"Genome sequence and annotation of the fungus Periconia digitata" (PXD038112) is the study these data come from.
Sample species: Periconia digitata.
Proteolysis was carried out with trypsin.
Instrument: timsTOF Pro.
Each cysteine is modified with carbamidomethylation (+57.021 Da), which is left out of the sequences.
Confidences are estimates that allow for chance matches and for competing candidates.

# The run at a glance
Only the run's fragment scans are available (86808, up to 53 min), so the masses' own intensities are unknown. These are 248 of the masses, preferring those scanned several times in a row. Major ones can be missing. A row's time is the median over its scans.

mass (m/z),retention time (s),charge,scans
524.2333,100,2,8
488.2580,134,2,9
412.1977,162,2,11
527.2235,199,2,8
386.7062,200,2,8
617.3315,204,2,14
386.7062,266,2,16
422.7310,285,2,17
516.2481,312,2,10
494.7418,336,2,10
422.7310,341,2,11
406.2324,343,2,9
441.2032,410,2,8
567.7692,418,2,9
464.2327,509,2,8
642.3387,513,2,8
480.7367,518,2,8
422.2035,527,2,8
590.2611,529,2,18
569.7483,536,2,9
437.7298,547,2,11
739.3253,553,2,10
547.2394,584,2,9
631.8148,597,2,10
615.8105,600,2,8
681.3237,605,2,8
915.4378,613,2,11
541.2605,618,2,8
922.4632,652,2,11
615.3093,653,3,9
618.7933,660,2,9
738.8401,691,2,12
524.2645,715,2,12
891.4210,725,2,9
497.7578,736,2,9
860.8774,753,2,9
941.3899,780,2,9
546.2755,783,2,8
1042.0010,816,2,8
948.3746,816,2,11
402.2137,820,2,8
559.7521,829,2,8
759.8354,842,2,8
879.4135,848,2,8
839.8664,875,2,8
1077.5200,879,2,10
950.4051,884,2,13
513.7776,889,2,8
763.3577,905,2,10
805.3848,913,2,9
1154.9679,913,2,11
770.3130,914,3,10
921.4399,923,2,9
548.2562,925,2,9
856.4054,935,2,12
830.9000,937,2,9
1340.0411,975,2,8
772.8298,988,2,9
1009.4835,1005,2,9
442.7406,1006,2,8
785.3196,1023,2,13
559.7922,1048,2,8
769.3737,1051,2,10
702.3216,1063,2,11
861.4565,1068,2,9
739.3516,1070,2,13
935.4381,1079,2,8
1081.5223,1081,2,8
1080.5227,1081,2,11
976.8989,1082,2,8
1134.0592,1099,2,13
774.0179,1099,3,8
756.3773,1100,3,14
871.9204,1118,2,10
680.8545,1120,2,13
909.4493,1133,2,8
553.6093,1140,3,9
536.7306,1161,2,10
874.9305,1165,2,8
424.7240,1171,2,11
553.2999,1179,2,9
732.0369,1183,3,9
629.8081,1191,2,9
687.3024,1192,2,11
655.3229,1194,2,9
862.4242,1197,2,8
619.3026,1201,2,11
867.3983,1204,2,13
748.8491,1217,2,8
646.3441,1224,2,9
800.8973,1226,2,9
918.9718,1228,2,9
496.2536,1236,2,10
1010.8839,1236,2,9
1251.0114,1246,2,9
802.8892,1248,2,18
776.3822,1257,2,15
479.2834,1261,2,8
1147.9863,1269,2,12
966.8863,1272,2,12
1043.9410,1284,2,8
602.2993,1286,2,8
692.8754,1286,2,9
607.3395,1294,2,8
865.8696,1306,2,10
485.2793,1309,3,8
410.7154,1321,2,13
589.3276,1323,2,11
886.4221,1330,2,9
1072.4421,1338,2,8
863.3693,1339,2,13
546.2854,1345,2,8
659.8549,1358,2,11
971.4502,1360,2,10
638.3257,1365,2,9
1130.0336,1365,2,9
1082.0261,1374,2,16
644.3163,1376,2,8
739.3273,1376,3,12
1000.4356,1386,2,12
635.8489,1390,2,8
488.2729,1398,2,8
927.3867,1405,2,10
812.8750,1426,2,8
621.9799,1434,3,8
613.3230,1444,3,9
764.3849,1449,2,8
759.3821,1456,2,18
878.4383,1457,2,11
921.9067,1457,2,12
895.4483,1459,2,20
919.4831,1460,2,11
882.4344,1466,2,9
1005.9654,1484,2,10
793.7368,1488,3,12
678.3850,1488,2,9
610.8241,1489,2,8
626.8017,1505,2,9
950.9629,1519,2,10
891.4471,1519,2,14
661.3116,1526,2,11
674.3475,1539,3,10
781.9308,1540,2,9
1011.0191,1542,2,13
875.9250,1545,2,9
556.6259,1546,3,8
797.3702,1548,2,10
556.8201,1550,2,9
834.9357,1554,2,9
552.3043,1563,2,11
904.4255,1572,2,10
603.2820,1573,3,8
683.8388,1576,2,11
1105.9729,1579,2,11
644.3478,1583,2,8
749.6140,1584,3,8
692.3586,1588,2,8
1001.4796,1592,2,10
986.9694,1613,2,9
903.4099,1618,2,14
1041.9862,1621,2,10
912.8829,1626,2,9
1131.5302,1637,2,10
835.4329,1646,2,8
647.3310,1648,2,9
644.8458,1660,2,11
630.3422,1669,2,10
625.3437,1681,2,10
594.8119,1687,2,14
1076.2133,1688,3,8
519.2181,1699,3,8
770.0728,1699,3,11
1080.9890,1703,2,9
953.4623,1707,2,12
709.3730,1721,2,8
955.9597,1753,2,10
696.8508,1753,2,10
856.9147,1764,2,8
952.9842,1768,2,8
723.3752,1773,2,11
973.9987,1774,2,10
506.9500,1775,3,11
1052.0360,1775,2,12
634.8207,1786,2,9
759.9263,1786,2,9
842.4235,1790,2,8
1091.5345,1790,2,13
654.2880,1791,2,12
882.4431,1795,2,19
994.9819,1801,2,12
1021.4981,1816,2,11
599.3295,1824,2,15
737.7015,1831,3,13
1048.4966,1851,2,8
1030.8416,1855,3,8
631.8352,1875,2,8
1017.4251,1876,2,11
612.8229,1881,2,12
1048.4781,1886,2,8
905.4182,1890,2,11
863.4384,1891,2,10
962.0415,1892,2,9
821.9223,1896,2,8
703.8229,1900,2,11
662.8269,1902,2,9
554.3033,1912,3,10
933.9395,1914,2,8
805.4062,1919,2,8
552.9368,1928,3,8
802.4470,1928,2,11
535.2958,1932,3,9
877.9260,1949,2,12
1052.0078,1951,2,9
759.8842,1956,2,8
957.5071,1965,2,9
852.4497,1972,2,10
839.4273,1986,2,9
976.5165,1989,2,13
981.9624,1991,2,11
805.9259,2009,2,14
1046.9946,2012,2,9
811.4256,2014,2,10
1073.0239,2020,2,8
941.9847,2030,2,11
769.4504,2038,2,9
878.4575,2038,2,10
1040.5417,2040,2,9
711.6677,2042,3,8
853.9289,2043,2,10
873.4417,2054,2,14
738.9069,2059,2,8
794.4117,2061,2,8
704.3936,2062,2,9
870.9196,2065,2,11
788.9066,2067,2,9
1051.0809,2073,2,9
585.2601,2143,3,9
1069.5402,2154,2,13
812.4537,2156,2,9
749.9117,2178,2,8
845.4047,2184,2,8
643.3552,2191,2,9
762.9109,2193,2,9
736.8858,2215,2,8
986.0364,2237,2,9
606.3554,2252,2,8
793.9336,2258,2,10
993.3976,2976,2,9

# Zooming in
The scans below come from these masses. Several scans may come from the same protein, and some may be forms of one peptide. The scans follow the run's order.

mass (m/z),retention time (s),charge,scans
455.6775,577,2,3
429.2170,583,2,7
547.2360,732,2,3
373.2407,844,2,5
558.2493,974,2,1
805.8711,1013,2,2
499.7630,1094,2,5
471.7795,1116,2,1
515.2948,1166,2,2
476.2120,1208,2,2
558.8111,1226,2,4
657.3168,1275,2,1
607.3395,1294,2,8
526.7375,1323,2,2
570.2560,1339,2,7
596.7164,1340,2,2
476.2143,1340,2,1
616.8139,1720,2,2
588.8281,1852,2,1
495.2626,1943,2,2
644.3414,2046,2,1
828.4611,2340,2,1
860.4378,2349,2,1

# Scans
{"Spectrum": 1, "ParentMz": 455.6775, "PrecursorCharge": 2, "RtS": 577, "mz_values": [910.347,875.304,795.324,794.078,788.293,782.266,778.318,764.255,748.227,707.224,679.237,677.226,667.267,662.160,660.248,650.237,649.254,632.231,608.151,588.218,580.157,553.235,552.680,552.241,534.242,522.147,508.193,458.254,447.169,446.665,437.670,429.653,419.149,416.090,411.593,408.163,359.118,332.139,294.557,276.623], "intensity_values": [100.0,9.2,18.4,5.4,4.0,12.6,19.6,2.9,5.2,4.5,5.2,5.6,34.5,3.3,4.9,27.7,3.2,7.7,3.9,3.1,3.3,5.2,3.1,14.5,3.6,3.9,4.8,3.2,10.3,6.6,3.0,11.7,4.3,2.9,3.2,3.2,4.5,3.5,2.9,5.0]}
Interpreted peaks: none
Top candidate: no peptide assigned

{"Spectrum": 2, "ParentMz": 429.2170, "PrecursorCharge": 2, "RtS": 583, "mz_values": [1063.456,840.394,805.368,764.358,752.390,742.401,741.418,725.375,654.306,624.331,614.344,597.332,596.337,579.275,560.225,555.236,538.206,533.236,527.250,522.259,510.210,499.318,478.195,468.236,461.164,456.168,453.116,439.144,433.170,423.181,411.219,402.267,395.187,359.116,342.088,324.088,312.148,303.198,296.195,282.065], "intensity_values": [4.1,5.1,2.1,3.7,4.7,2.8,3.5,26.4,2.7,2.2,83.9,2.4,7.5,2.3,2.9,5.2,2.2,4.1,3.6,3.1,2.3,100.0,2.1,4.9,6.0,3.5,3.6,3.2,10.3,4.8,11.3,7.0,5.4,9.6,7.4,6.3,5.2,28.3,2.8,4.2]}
Interpreted peaks: 296.20 int PVV | 303.20 y3 | 342.09 b3-NH3 | 359.12 b3 | 402.27 y4 | 411.22 int DPVV | 439.14 b4-NH3 | 456.17 b4 | 499.32 y5 | 538.21 b5-NH3 | 555.24 b5 | 596.34 y6-H2O | 614.34 y6 | 654.31 b6 | 725.38 y7-NH3 | 742.40 y7
Top candidate: DQDPVVGK
Probability correct: 99%

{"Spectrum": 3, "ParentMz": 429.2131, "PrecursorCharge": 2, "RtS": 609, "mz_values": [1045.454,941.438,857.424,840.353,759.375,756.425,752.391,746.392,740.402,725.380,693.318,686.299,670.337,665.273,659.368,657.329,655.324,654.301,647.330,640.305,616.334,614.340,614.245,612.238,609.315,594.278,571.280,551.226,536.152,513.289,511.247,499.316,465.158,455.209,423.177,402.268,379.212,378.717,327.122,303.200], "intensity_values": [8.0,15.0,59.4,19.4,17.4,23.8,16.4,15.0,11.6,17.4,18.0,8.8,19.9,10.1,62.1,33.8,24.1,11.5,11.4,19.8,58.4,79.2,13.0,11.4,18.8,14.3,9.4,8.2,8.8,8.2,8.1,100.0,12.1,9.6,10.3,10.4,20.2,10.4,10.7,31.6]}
The same precursor as scan 2 and at about the same time. Shared peaks include that scan's b6, y3, y4, y5 and y6.
Interpreted peaks: 303.20 y3 | 402.27 y4 | 499.32 y5 | 614.34 y6 | 654.30 b6 | 693.32 b7-H2O | 725.38 y7-NH3 | 857.42 p
Top candidate: DQDPVVGK
Probability correct: 90%

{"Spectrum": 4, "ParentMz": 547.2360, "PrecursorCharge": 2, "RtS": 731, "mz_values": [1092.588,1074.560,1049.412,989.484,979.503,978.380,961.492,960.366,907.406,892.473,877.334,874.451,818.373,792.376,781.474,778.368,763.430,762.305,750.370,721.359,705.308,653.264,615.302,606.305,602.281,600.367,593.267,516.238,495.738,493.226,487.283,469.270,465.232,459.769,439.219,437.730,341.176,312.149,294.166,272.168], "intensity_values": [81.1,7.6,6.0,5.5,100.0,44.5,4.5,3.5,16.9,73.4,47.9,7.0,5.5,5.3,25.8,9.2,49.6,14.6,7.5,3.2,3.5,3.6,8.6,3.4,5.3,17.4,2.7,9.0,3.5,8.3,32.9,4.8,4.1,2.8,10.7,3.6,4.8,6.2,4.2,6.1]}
Interpreted peaks: 272.17 y2 | 516.24 y4 | 615.30 y5 | 778.37 y6 | 907.41 y7
Top candidate: GEEYVEDPR
Probability correct: 90%
Probably mixed in: LSEYLPDKK, charge 2, m/z 546.79; its peaks: 487.28 y4 | 493.23 b4 | 600.37 y5 | 606.31 b5 | 763.43 y6 | 892.47 y7 | 979.50 y8

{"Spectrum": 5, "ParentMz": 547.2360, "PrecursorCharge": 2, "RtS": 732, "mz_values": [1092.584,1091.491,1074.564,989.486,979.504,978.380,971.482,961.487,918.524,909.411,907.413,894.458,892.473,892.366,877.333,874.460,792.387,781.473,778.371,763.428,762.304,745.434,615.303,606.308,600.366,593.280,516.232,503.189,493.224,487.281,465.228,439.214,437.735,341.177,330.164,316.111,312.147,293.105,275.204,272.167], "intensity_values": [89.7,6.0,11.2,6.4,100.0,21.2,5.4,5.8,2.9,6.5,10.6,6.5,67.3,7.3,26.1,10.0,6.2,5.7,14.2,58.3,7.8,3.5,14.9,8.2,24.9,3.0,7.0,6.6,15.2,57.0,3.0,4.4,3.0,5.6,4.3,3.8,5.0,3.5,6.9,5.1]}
Same precursor as scan 4 and at about the same time. The peaks in common include that scan's y2, y4, y5, y6 and y7.
Interpreted peaks: 272.17 y2 | 316.11 b3 | 516.23 y4 | 615.30 y5 | 778.37 y6 | 907.41 y7
Top candidate: GEEYVEDPR
Probability correct: 90%
Probably mixed in: LSEYLPDKK, charge 2, m/z 546.79; its peaks: 275.20 y2 | 330.16 b3 | 487.28 y4 | 493.22 b4 | 600.37 y5 | 606.31 b5 | 763.43 y6 | 892.47 y7 | 979.50 y8

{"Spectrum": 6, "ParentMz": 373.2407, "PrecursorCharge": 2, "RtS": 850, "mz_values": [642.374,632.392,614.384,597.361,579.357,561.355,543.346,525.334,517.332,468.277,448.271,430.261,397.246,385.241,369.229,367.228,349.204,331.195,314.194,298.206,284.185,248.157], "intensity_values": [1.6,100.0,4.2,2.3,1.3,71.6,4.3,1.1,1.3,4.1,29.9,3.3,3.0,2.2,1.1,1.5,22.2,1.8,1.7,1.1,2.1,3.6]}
Interpreted peaks: 248.16 y2 | 298.21 b3 | 331.20 y3-H2O | 349.20 y3 | 385.24 int AIVT | 430.26 y4-H2O | 448.27 y4 | 543.35 y5-H2O | 561.36 y5 | 614.38 y6-H2O | 632.39 y6
Top candidate: LAIVTTK
Probability correct: 99%

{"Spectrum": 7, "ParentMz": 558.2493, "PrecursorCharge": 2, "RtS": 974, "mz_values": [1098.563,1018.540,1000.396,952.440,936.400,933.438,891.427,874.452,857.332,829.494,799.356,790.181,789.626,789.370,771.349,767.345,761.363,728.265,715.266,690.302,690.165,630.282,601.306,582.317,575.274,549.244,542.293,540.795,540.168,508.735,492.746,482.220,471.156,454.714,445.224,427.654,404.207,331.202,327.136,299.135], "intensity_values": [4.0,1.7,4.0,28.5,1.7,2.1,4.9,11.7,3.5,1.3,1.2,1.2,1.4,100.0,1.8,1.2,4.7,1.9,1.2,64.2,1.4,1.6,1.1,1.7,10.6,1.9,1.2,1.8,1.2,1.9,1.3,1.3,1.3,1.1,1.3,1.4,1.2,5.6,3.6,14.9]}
Interpreted peaks: 299.14 a2 | 327.14 b2 | 549.24 p-H2O²⁺ | 575.27 y5 | 690.30 y6 | 771.35 y7-H2O | 789.37 y7 | 952.44 y8
Top candidate: YYVDEDGVR
Probability correct: 99%

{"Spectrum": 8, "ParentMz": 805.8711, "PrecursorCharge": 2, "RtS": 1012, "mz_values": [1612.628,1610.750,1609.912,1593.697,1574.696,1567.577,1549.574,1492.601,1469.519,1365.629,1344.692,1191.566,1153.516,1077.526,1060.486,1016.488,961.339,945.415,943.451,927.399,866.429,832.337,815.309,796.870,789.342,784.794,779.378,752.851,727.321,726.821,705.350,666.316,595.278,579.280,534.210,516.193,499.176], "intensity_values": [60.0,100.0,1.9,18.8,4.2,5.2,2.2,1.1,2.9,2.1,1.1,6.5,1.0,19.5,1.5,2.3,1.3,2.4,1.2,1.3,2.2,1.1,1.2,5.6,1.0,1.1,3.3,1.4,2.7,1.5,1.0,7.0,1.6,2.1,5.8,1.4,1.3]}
Interpreted peaks: 534.21 b6 | 579.28 y4 | 666.32 y5 | 796.87 p-H2O²⁺ | 815.31 b9-NH3 | 832.34 b9 | 866.43 y7 | 945.42 b10 | 1077.53 y9 | 1191.57 y10 | 1365.63 y12
Top candidate: ASSSSNPNSLSEQFR
Probability correct: 99%

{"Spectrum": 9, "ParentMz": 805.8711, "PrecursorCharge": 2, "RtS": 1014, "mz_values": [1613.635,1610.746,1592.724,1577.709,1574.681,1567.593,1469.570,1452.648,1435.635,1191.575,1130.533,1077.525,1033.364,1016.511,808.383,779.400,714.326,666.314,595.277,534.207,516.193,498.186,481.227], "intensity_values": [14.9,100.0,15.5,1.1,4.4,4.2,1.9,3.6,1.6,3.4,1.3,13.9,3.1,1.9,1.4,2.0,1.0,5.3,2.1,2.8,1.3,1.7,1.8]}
Same precursor as scan 8 and at about the same time. Recurring here: scan 8's b6, y5, y9 and y10.
Interpreted peaks: 516.19 b6-H2O | 534.21 b6 | 666.31 y5 | 779.40 y6 | 1077.53 y9 | 1191.58 y10 | 1435.64 y13-NH3 | 1452.65 y13
Top candidate: ASSSSNPNSLSEQFR
Probability correct: 90%

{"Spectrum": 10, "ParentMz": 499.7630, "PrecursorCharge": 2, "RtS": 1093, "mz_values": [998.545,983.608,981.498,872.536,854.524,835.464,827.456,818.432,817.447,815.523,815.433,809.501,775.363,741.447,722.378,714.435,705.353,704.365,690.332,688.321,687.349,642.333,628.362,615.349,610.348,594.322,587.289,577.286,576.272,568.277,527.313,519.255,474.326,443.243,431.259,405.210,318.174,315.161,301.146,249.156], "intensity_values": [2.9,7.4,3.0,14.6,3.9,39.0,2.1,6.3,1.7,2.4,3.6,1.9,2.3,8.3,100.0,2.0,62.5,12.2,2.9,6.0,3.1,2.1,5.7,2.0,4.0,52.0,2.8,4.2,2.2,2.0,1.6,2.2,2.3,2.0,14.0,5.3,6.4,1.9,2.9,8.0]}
Interpreted peaks: 249.16 a2 | 301.15 y3-NH3 | 318.17 y3 | 405.21 b3 | 431.26 y4 | 519.26 int QYLN | 568.28 b4 | 594.32 y5 | 705.35 y6-NH3 | 722.38 y6 | 818.43 y7-NH3 | 835.46 y7
Top candidate: YLQYLNGK
Probability correct: 99%

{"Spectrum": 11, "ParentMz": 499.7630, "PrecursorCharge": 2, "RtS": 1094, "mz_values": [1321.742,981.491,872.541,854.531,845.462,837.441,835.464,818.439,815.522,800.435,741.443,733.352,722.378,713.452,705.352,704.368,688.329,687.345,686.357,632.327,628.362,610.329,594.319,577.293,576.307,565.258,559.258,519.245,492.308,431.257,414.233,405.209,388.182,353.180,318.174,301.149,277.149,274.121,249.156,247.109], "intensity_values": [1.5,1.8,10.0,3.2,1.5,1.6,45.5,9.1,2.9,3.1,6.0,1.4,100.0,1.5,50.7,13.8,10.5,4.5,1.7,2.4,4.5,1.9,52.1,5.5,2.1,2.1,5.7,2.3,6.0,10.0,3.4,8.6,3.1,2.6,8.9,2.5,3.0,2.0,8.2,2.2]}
The same precursor as scan 10 and at about the same time. Shared peaks include scan 10's b3, y3, y4, y5, y6 and y7.
Interpreted peaks: 249.16 a2 | 277.15 b2 | 301.15 y3-NH3 | 318.17 y3 | 353.18 y6-NH3²⁺ | 388.18 b3-NH3 | 405.21 b3 | 414.23 y4-NH3 | 431.26 y4 | 577.29 y5-NH3 | 594.32 y5 | 705.35 y6-NH3 | 722.38 y6 | 818.44 y7-NH3 | 835.46 y7
Top candidate: YLQYLNGK
Probability correct: 99%

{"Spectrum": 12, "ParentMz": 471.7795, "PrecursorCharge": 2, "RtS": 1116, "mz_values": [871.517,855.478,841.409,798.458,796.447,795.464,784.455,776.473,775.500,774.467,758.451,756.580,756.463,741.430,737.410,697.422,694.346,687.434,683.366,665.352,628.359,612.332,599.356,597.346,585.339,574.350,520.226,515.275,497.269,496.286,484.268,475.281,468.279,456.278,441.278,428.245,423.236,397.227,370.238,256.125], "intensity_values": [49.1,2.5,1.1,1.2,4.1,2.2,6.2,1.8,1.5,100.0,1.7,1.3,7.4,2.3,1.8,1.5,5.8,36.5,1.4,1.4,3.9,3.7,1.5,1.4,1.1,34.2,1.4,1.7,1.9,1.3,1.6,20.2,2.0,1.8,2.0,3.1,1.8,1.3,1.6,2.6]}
Interpreted peaks: 256.13 b3 | 428.25 int LVSQ | 468.28 b5 | 475.28 y4 | 574.35 y5 | 612.33 int PSLVSQ | 665.35 b7-H2O | 683.37 b7 | 687.43 y6 | 756.46 y7-H2O | 774.47 y7 | 796.45 b8 | 871.52 y8
Top candidate: APSLVSQIK
Probability correct: 99%

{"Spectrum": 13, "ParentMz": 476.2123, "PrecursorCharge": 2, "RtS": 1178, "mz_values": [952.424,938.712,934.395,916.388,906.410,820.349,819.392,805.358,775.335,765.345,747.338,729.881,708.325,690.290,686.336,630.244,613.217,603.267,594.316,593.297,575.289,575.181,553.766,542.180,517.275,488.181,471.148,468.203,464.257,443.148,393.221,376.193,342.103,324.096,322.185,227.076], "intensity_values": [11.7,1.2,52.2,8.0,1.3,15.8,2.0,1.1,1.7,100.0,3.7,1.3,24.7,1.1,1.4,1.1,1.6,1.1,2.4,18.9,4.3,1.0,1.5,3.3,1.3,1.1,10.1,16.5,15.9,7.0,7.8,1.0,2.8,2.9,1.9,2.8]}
Interpreted peaks: 322.19 y2 | 376.19 y3-NH3 | 393.22 y3 | 464.26 y4 | 575.29 y5-H2O | 593.30 y5 | 630.24 b6 | 708.33 y6 | 747.34 y7-H2O | 765.35 y7
Top candidate: WGDEAAFR
Probability correct: 99%

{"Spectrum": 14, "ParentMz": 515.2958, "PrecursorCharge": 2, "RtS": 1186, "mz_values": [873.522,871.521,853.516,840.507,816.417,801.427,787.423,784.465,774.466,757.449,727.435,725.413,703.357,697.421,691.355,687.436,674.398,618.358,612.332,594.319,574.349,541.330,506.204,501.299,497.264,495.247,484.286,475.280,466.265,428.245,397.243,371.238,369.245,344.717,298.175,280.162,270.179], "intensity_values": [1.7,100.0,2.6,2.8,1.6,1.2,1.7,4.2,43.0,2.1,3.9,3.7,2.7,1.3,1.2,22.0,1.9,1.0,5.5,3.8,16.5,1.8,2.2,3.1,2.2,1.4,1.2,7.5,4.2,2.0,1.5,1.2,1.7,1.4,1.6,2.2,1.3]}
Compared with scan 12, the neutral mass is about 87.03 Da heavier. Shared peaks include scan 12's y4, y5, y6, y7 and y8.
Interpreted peaks: 280.16 int PSL-H2O | 298.18 int PSL | 397.24 int PSLV | 428.25 int LVSQ | 475.28 y4 | 574.35 y5 | 612.33 int PSLVSQ | 687.44 y6 | 757.45 y7-NH3 | 774.47 y7 | 853.52 y8-H2O | 871.52 y8
Top candidate: SAPSLVSQIK
Probability correct: 99%

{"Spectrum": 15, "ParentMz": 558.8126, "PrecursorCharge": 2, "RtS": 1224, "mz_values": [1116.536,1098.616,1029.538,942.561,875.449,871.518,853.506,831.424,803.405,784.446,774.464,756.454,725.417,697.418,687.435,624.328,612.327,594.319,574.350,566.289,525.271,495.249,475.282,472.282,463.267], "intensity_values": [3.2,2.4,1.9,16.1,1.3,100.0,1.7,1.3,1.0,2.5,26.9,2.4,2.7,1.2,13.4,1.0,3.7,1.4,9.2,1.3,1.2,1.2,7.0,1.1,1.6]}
Against scan 14, the neutral mass is about 87.03 Da heavier. The peaks in common include scan 14's y4, y5, y6, y7 and y8.
Interpreted peaks: 463.27 y9-NH3²⁺ | 475.28 y4 | 574.35 y5 | 612.33 int PSLVSQ | 624.33 b7-H2O | 687.44 y6 | 756.45 y7-H2O | 774.46 y7 | 853.51 y8-H2O | 871.52 y8 | 942.56 y9
Top candidate: SSAPSLVSQIK
Probability correct: 99%

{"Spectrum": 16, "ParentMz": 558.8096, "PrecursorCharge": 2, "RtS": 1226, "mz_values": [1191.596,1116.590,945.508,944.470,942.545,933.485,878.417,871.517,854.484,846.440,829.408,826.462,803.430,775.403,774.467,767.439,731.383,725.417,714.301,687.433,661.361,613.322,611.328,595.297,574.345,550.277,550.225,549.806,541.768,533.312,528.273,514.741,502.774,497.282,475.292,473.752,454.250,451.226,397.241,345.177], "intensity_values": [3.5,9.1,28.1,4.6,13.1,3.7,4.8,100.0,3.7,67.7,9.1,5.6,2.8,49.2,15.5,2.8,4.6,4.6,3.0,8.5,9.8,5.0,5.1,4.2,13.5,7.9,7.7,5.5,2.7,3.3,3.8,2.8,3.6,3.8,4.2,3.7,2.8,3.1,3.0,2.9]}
Same precursor as scan 15 and at about the same time. Recurring here: that scan's y4, y5, y6, y7, y8 and y9.
Interpreted peaks: 397.24 int PSLV | 475.29 y4 | 549.81 p-H2O²⁺ | 574.35 y5 | 687.43 y6 | 774.47 y7 | 854.48 y8-NH3 | 871.52 y8 | 942.55 y9
Top candidate: SSAPSLVSQIK
Probability correct: 99%

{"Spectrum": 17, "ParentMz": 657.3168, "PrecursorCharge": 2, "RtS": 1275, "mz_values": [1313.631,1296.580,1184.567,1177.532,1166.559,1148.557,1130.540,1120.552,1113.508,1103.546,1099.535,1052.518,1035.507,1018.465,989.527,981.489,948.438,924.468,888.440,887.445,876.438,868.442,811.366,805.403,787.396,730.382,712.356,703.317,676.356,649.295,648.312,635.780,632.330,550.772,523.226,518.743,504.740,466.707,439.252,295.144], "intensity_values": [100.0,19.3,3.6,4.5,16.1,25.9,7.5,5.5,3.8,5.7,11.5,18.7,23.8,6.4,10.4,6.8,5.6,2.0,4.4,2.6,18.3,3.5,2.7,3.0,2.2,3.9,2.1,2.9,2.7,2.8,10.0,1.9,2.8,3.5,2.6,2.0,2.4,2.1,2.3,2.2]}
Interpreted peaks: 648.31 p-H2O²⁺ | 730.38 y6 | 811.37 b8 | 924.47 y8 | 948.44 b9 | 981.49 y9 | 1018.47 b10-NH3 | 1035.51 y10-NH3 | 1052.52 y10 | 1120.55 a11 | 1130.54 b11-H2O | 1148.56 b11 | 1166.56 y11 | 1313.63 p
Top candidate: FNAGGHINHSLF
Probability correct: 99%

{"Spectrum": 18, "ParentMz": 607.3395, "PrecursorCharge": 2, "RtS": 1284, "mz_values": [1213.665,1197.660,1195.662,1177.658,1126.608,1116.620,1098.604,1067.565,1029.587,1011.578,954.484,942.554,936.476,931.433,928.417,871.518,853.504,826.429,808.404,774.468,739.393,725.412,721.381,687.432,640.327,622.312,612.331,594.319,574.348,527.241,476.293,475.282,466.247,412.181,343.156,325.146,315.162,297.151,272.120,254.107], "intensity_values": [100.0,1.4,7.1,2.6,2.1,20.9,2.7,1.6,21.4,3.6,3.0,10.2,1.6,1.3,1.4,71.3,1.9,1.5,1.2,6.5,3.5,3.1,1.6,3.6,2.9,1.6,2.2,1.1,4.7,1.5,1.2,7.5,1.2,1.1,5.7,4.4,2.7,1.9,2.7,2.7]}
Against scan 15, this peptide measures about 97.05 Da heavier. The peaks in common include that scan's y4, y5, y6, y7, y8 and y9.
Interpreted peaks: 254.11 b3-H2O | 272.12 b3 | 315.16 a4 | 325.15 b4-H2O | 343.16 b4 | 475.28 y4 | 527.24 b6 | 574.35 y5 | 612.33 a7 | 622.31 b7-H2O | 640.33 b7 | 687.43 y6 | 721.38 b8-H2O | 739.39 b8 | 774.47 y7 | 808.40 b9-H2O | 826.43 b9 | 853.50 y8-H2O | 871.52 y8 | 936.48 b10-H2O | 942.55 y9 | 954.48 b10 | 1011.58 y10-H2O | 1029.59 y10 | 1067.57 b11 | 1098.60 y11-H2O | 1116.62 y11 | 1213.67 p
Top candidate: PSSAPSLVSQIK
Probability correct: 99%

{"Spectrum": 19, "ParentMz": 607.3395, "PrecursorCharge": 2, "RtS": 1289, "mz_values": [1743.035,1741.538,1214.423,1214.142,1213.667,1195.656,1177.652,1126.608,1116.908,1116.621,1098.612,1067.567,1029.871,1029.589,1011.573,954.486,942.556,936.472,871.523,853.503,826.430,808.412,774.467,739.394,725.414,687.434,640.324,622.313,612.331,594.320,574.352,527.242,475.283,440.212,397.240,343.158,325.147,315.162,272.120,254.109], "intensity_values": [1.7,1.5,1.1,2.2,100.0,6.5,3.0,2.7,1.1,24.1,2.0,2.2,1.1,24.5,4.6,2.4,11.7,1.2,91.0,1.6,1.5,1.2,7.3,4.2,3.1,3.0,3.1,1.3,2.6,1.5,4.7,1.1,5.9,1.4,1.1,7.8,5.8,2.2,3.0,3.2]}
Same precursor as scan 18 and at about the same time. The peaks in common include that scan's y4, y5, y6, y7, y8, y9, y10 and y11.
Interpreted peaks: 254.11 b3-H2O | 272.12 b3 | 315.16 a4 | 325.15 b4-H2O | 343.16 b4 | 397.24 int PSLV | 440.21 b5 | 475.28 y4 | 527.24 b6 | 574.35 y5 | 612.33 a7 | 622.31 b7-H2O | 640.32 b7 | 687.43 y6 | 739.39 b8 | 774.47 y7 | 808.41 b9-H2O | 826.43 b9 | 853.50 y8-H2O | 871.52 y8 | 936.47 b10-H2O | 942.56 y9 | 954.49 b10 | 1011.57 y10-H2O | 1029.59 y10 | 1067.57 b11 | 1098.61 y11-H2O | 1116.62 y11 | 1213.67 p
Top candidate: PSSAPSLVSQIK
Probability correct: 99%

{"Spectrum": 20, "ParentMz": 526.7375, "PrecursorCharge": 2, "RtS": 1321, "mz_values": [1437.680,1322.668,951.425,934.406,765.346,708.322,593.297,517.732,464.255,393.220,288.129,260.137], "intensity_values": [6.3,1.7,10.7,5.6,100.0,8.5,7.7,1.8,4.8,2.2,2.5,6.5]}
Compared with scan 13, the neutral mass is about 101.05 Da heavier. Shared peaks include scan 13's y3, y4, y5, y6 and y7.
Interpreted peaks: 260.14 a2 | 288.13 b2 | 393.22 y3 | 464.26 y4 | 517.73 p-H2O²⁺ | 593.30 y5 | 708.32 y6 | 765.35 y7 | 934.41 y8-NH3 | 951.43 y8
Top candidate: TWGDEAAFR
Probability correct: 99%

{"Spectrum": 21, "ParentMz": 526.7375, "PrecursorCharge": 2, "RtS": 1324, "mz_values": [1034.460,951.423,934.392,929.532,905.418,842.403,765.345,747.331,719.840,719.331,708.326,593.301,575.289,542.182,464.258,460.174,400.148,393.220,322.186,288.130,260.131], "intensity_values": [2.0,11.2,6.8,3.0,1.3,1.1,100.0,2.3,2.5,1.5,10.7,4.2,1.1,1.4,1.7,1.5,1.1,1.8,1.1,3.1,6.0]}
The same precursor as scan 20 and at about the same time. Shared peaks include that scan's b2, y3, y4, y5, y6, y7 and y8.
Interpreted peaks: 288.13 b2 | 322.19 y2 | 393.22 y3 | 460.17 b4 | 464.26 y4 | 575.29 y5-H2O | 593.30 y5 | 708.33 y6 | 747.33 y7-H2O | 765.35 y7 | 934.39 y8-NH3 | 951.42 y8
Top candidate: TWGDEAAFR
Probability correct: 99%

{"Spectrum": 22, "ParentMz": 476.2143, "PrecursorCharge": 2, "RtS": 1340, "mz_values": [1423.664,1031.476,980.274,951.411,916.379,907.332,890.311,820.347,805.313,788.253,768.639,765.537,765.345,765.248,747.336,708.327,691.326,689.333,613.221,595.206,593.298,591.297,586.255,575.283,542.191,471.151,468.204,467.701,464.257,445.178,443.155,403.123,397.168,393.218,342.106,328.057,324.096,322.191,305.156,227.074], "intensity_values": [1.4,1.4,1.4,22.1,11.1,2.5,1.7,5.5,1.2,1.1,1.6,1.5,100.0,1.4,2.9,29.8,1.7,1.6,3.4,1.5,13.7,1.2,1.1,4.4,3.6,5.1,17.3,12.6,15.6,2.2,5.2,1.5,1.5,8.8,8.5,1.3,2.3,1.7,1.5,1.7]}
The same precursor as scan 13, but 3 min later. Recurring here: scan 13's y3, y4, y5, y6 and y7.
Interpreted peaks: 305.16 y2-NH3 | 393.22 y3 | 464.26 y4 | 467.70 p-NH3²⁺ | 575.28 y5-H2O | 593.30 y5 | 708.33 y6 | 747.34 y7-H2O | 765.35 y7
Top candidate: WGDEAAFR
Probability correct: 99%

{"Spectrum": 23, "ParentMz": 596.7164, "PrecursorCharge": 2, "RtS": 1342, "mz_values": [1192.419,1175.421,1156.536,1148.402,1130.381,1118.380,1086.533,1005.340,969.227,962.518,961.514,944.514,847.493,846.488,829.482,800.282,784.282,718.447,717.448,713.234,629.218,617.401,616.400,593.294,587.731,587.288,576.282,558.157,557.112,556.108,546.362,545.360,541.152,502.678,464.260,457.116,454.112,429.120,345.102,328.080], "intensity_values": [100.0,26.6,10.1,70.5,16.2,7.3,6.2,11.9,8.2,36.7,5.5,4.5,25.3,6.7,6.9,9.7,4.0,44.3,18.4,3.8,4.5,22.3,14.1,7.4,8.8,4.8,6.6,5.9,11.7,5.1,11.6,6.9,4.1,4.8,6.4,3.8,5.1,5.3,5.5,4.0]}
Interpreted peaks: 464.26 y4 | 502.68 y8²⁺ | 576.28 y5-NH3 | 593.29 y5 | 1192.42 p
Top candidate: STWGDEAAFR and an iron(III) ion in place of three protons (+52.911 Da), position not fixed by the fragments
Probability correct: 40%
Other possibilities: another sequence or form 60%

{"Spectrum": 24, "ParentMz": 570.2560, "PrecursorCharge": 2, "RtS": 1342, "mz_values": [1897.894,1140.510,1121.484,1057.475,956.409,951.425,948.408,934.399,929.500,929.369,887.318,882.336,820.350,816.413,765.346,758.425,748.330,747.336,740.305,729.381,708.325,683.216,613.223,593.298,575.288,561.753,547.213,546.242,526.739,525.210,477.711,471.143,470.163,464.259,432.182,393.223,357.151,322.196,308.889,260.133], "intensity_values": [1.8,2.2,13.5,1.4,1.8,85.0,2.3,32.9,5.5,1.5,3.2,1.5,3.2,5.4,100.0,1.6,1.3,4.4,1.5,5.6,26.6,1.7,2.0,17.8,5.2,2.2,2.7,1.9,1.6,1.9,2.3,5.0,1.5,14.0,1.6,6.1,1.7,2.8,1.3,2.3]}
Compared with scan 20, the neutral mass is about 87.04 Da heavier. Shared peaks include that scan's y3, y4, y5, y6, y7 and y8.
Interpreted peaks: 357.15 b3-H2O | 393.22 y3 | 432.18 b4 | 464.26 y4 | 526.74 y9²⁺ | 547.21 b5 | 575.29 y5-H2O | 593.30 y5 | 708.33 y6 | 747.34 y7-H2O | 748.33 y7-NH3 | 765.35 y7 | 934.40 y8-NH3 | 951.43 y8
Top candidate: STWGDEAAFR
Probability correct: 99%

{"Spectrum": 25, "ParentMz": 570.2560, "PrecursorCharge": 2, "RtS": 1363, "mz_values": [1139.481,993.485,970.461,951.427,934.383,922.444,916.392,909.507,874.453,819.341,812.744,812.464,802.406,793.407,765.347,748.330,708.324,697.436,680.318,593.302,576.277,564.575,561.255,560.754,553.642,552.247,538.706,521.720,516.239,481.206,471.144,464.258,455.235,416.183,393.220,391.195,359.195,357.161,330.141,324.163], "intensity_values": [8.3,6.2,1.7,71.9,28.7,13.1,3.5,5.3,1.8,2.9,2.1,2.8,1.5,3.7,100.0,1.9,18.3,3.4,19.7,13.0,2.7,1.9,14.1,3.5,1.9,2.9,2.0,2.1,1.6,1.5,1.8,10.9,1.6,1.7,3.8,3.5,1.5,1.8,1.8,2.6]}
The same precursor as scan 24 and at about the same time. Recurring here: that scan's y3, y4, y5, y6, y7 and y8.
Interpreted peaks: 393.22 y3 | 464.26 y4 | 561.26 p-H2O²⁺ | 576.28 y5-NH3 | 593.30 y5 | 708.32 y6 | 748.33 y7-NH3 | 765.35 y7 | 934.38 y8-NH3 | 951.43 y8
Top candidate: STWGDEAAFR
Probability correct: 99%

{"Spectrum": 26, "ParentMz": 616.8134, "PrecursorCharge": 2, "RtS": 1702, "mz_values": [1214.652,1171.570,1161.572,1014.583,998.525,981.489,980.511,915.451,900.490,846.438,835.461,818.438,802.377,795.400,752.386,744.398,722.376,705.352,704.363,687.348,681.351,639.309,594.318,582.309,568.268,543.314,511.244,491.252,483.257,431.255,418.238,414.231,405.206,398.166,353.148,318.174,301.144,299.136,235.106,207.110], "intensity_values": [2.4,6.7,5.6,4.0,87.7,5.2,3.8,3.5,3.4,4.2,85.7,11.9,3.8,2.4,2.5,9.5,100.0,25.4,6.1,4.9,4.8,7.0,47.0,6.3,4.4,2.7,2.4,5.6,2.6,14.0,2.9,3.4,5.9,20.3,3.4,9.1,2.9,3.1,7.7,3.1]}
Relative to scan 10, the neutral mass is about 234.10 Da heavier. The peaks in common include that scan's y3, y4, y5, y6 and y7. Moved by the same mass: that scan's b3 to 639.31 (b5 here), b4 to 802.38 (b6 here).
Interpreted peaks: 207.11 a2 | 235.11 b2 | 301.14 y3-NH3 | 318.17 y3 | 398.17 b3 | 405.21 int YLQ | 414.23 y4-NH3 | 418.24 y7²⁺ | 431.26 y4 | 483.26 a4 | 491.25 y8-NH3²⁺ | 511.24 b4 | 568.27 int YYLQ | 594.32 y5 | 639.31 b5 | 705.35 y6-NH3 | 722.38 y6 | 802.38 b6 | 818.44 y7-NH3 | 835.46 y7 | 915.45 b7 | 981.49 y8-NH3 | 998.53 y8 | 1161.57 y9
Top candidate: AYYLQYLNGK
Probability correct: 99%

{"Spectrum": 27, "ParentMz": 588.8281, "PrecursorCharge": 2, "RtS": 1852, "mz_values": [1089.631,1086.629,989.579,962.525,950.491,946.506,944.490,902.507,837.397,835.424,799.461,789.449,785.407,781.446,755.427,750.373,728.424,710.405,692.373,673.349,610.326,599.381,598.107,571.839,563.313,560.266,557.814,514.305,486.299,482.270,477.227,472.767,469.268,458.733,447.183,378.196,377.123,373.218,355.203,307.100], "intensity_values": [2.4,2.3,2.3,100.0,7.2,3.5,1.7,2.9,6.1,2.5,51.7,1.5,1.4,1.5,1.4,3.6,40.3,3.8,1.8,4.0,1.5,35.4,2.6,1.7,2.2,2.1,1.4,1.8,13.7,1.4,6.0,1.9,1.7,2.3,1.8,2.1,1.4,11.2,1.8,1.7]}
Interpreted peaks: 355.20 y3-H2O | 373.22 y3 | 378.20 b3 | 469.27 y4-NH3 | 472.77 y8-H2O²⁺ | 477.23 int IYAE | 486.30 y4 | 560.27 b5-H2O | 599.38 y5 | 673.35 b6-H2O | 710.41 y6-H2O | 728.42 y6 | 781.45 y7-H2O | 799.46 y7 | 962.53 y8
Top candidate: TIYAELLPTR
Probability correct: 99%

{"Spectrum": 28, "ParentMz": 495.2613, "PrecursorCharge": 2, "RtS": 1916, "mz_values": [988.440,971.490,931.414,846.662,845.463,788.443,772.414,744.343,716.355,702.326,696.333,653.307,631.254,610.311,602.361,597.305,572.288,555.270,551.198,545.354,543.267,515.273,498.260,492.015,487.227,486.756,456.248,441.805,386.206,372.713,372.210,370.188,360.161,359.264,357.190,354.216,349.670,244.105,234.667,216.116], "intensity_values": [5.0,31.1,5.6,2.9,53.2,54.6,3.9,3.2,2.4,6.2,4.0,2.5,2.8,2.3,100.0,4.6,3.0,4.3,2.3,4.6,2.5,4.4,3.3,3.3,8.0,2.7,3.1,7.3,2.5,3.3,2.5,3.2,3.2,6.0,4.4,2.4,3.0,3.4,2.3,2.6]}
Interpreted peaks: 244.11 int GW | 357.19 int GWL | 359.26 y3 | 543.27 int WGWL | 602.36 y5 | 631.25 b6 | 744.34 b7 | 788.44 y6 | 845.46 y7
Top candidate: GSGWGWLVK
Probability correct: 99%

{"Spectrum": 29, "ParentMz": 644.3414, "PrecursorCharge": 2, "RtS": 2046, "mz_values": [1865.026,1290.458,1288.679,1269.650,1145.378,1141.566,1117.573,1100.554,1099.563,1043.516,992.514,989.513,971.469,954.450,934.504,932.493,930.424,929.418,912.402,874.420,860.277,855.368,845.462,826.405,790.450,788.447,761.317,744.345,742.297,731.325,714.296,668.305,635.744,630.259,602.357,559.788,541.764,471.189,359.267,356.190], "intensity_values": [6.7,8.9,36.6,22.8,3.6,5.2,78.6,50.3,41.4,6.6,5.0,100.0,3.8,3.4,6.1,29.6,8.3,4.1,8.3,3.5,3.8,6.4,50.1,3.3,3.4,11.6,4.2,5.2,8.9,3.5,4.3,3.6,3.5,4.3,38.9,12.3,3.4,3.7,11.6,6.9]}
Against scan 28, this peptide measures about 298.16 Da heavier. Shared peaks include that scan's y3, y5, y6 and y7. Shifted by that mass: that scan's b6 to 929.42 (b9 here).
Interpreted peaks: 356.19 b4 | 359.27 y3 | 602.36 y5 | 668.31 b7-H2O | 788.45 y6 | 845.46 y7 | 912.40 b9-NH3 | 929.42 b9 | 932.49 y8 | 989.51 y9 | 1099.56 y10-H2O | 1100.55 y10-NH3 | 1117.57 y10 | 1141.57 b11
Top candidate: GIQGSGWGWLVK
Probability correct: 99%

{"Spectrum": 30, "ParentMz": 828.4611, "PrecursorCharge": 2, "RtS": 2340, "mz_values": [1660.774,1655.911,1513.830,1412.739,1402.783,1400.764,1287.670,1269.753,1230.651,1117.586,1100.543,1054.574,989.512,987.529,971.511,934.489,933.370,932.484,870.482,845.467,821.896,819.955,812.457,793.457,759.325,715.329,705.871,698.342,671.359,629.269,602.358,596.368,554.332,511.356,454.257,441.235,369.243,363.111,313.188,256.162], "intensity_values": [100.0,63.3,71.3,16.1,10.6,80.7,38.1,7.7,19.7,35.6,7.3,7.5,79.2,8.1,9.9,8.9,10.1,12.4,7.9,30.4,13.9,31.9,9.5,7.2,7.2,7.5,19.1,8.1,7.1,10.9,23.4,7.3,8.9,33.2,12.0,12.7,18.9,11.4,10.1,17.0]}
Relative to scan 29, the neutral mass is about 368.24 Da heavier. Recurring here: scan 29's y5, y7, y8, y9 and y10.
Interpreted peaks: 256.16 b3 | 369.24 b4 | 602.36 y5 | 793.46 b9-H2O | 819.96 p-NH3²⁺ | 845.47 y7 | 932.48 y8 | 971.51 y9-H2O | 989.51 y9 | 1054.57 b11 | 1100.54 y10-NH3 | 1117.59 y10 | 1230.65 y11 | 1287.67 y12 | 1400.76 y13 | 1513.83 y14 | 1655.91 p
Top candidate: AALLGIQGSGWGWLVK
Probability correct: 99%

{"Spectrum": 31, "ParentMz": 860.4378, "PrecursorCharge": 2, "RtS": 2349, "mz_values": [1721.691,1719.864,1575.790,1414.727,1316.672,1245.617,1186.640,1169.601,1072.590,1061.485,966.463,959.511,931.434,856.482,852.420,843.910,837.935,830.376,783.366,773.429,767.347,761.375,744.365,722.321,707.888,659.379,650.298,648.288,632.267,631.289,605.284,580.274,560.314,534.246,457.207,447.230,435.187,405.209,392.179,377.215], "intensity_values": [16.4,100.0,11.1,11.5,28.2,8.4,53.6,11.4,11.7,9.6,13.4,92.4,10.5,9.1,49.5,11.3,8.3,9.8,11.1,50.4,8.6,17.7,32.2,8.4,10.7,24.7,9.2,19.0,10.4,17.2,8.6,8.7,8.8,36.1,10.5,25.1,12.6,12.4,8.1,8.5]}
Interpreted peaks: 377.22 a4 | 392.18 int YVE | 405.21 b4 | 447.23 y3 | 534.25 b5 | 560.31 y4 | 648.29 b6 | 659.38 y5 | 707.89 y11²⁺ | 744.37 b7-NH3 | 761.38 b7 | 773.43 y6 | 959.51 y7 | 1061.49 b9 | 1072.59 y8 | 1169.60 y9-NH3 | 1186.64 y9 | 1414.73 y11 | 1719.86 p
Top candidate: AAYVENIWNVINWK
Probability correct: 99%

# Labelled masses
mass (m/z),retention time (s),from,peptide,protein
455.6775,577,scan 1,unassigned,-
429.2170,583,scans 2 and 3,DQDPVVGK,Superoxide dismutase (A0A9W4UK25)
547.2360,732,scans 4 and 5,GEEYVEDPR,Uncharacterized protein (A0A9W4XJX7)
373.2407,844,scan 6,LAIVTTK,Superoxide dismutase (A0A9W4UK25)
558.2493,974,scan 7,YYVDEDGVR,Uncharacterized protein (A0A9W4XJX7)
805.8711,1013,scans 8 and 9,ASSSSNPNSLSEQFR,Uncharacterized protein (A0A9W4XJX7)
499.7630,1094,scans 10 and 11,YLQYLNGK,Superoxide dismutase (A0A9W4UK25)
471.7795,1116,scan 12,APSLVSQIK,Superoxide dismutase (A0A9W4UK25)
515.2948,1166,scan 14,SAPSLVSQIK,Superoxide dismutase (A0A9W4UK25)
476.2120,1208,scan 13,WGDEAAFR,Superoxide dismutase (A0A9W4UK25)
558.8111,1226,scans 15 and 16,SSAPSLVSQIK,Superoxide dismutase (A0A9W4UK25)
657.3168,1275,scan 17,FNAGGHINHSLF,Superoxide dismutase (A0A9W4UK25)
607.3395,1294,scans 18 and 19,PSSAPSLVSQIK,Superoxide dismutase (A0A9W4UK25)
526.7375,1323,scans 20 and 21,TWGDEAAFR,Superoxide dismutase (A0A9W4UK25)
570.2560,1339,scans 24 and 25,STWGDEAAFR,Superoxide dismutase (A0A9W4UK25)
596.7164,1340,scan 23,STWGDEAAFR with an iron(III) ion in place of three protons (+52.911 Da); the site is not settled (only a guess),"Superoxide dismutase (A0A9W4UK25), if the peptide is right"
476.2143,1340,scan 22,WGDEAAFR,Superoxide dismutase (A0A9W4UK25)
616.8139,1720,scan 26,AYYLQYLNGK,Superoxide dismutase (A0A9W4UK25)
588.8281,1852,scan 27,TIYAELLPTR,Uncharacterized protein (A0A9W4XJX7)
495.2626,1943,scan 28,GSGWGWLVK,Superoxide dismutase (A0A9W4UK25)
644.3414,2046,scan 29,GIQGSGWGWLVK,Superoxide dismutase (A0A9W4UK25)
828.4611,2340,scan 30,AALLGIQGSGWGWLVK,Superoxide dismutase (A0A9W4UK25)
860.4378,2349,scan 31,AAYVENIWNVINWK,Superoxide dismutase (A0A9W4UK25)

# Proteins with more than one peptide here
- Scans 2, 3, 6, 10, 11, 12, 13, 14, 15, 16, 17, 18, 19, 20, 21, 22, 24, 25, 26, 28, 29, 30 and 31: 16 peptides of Superoxide dismutase (PDIGIT_LOCUS9213, A0A9W4UK25). These scans cover residues 102-113, 127-148, 153-168, 177-191 and 205-228 of its 249 residues. Scan 23 may belong here too.
- Scans 4, 5, 7, 8, 9 and 27: 4 peptides of Uncharacterized protein (PDIGIT_LOCUS889, A0A9W4XJX7). These scans cover residues 38-52, 151-160 and 218-235 of its 247 residues.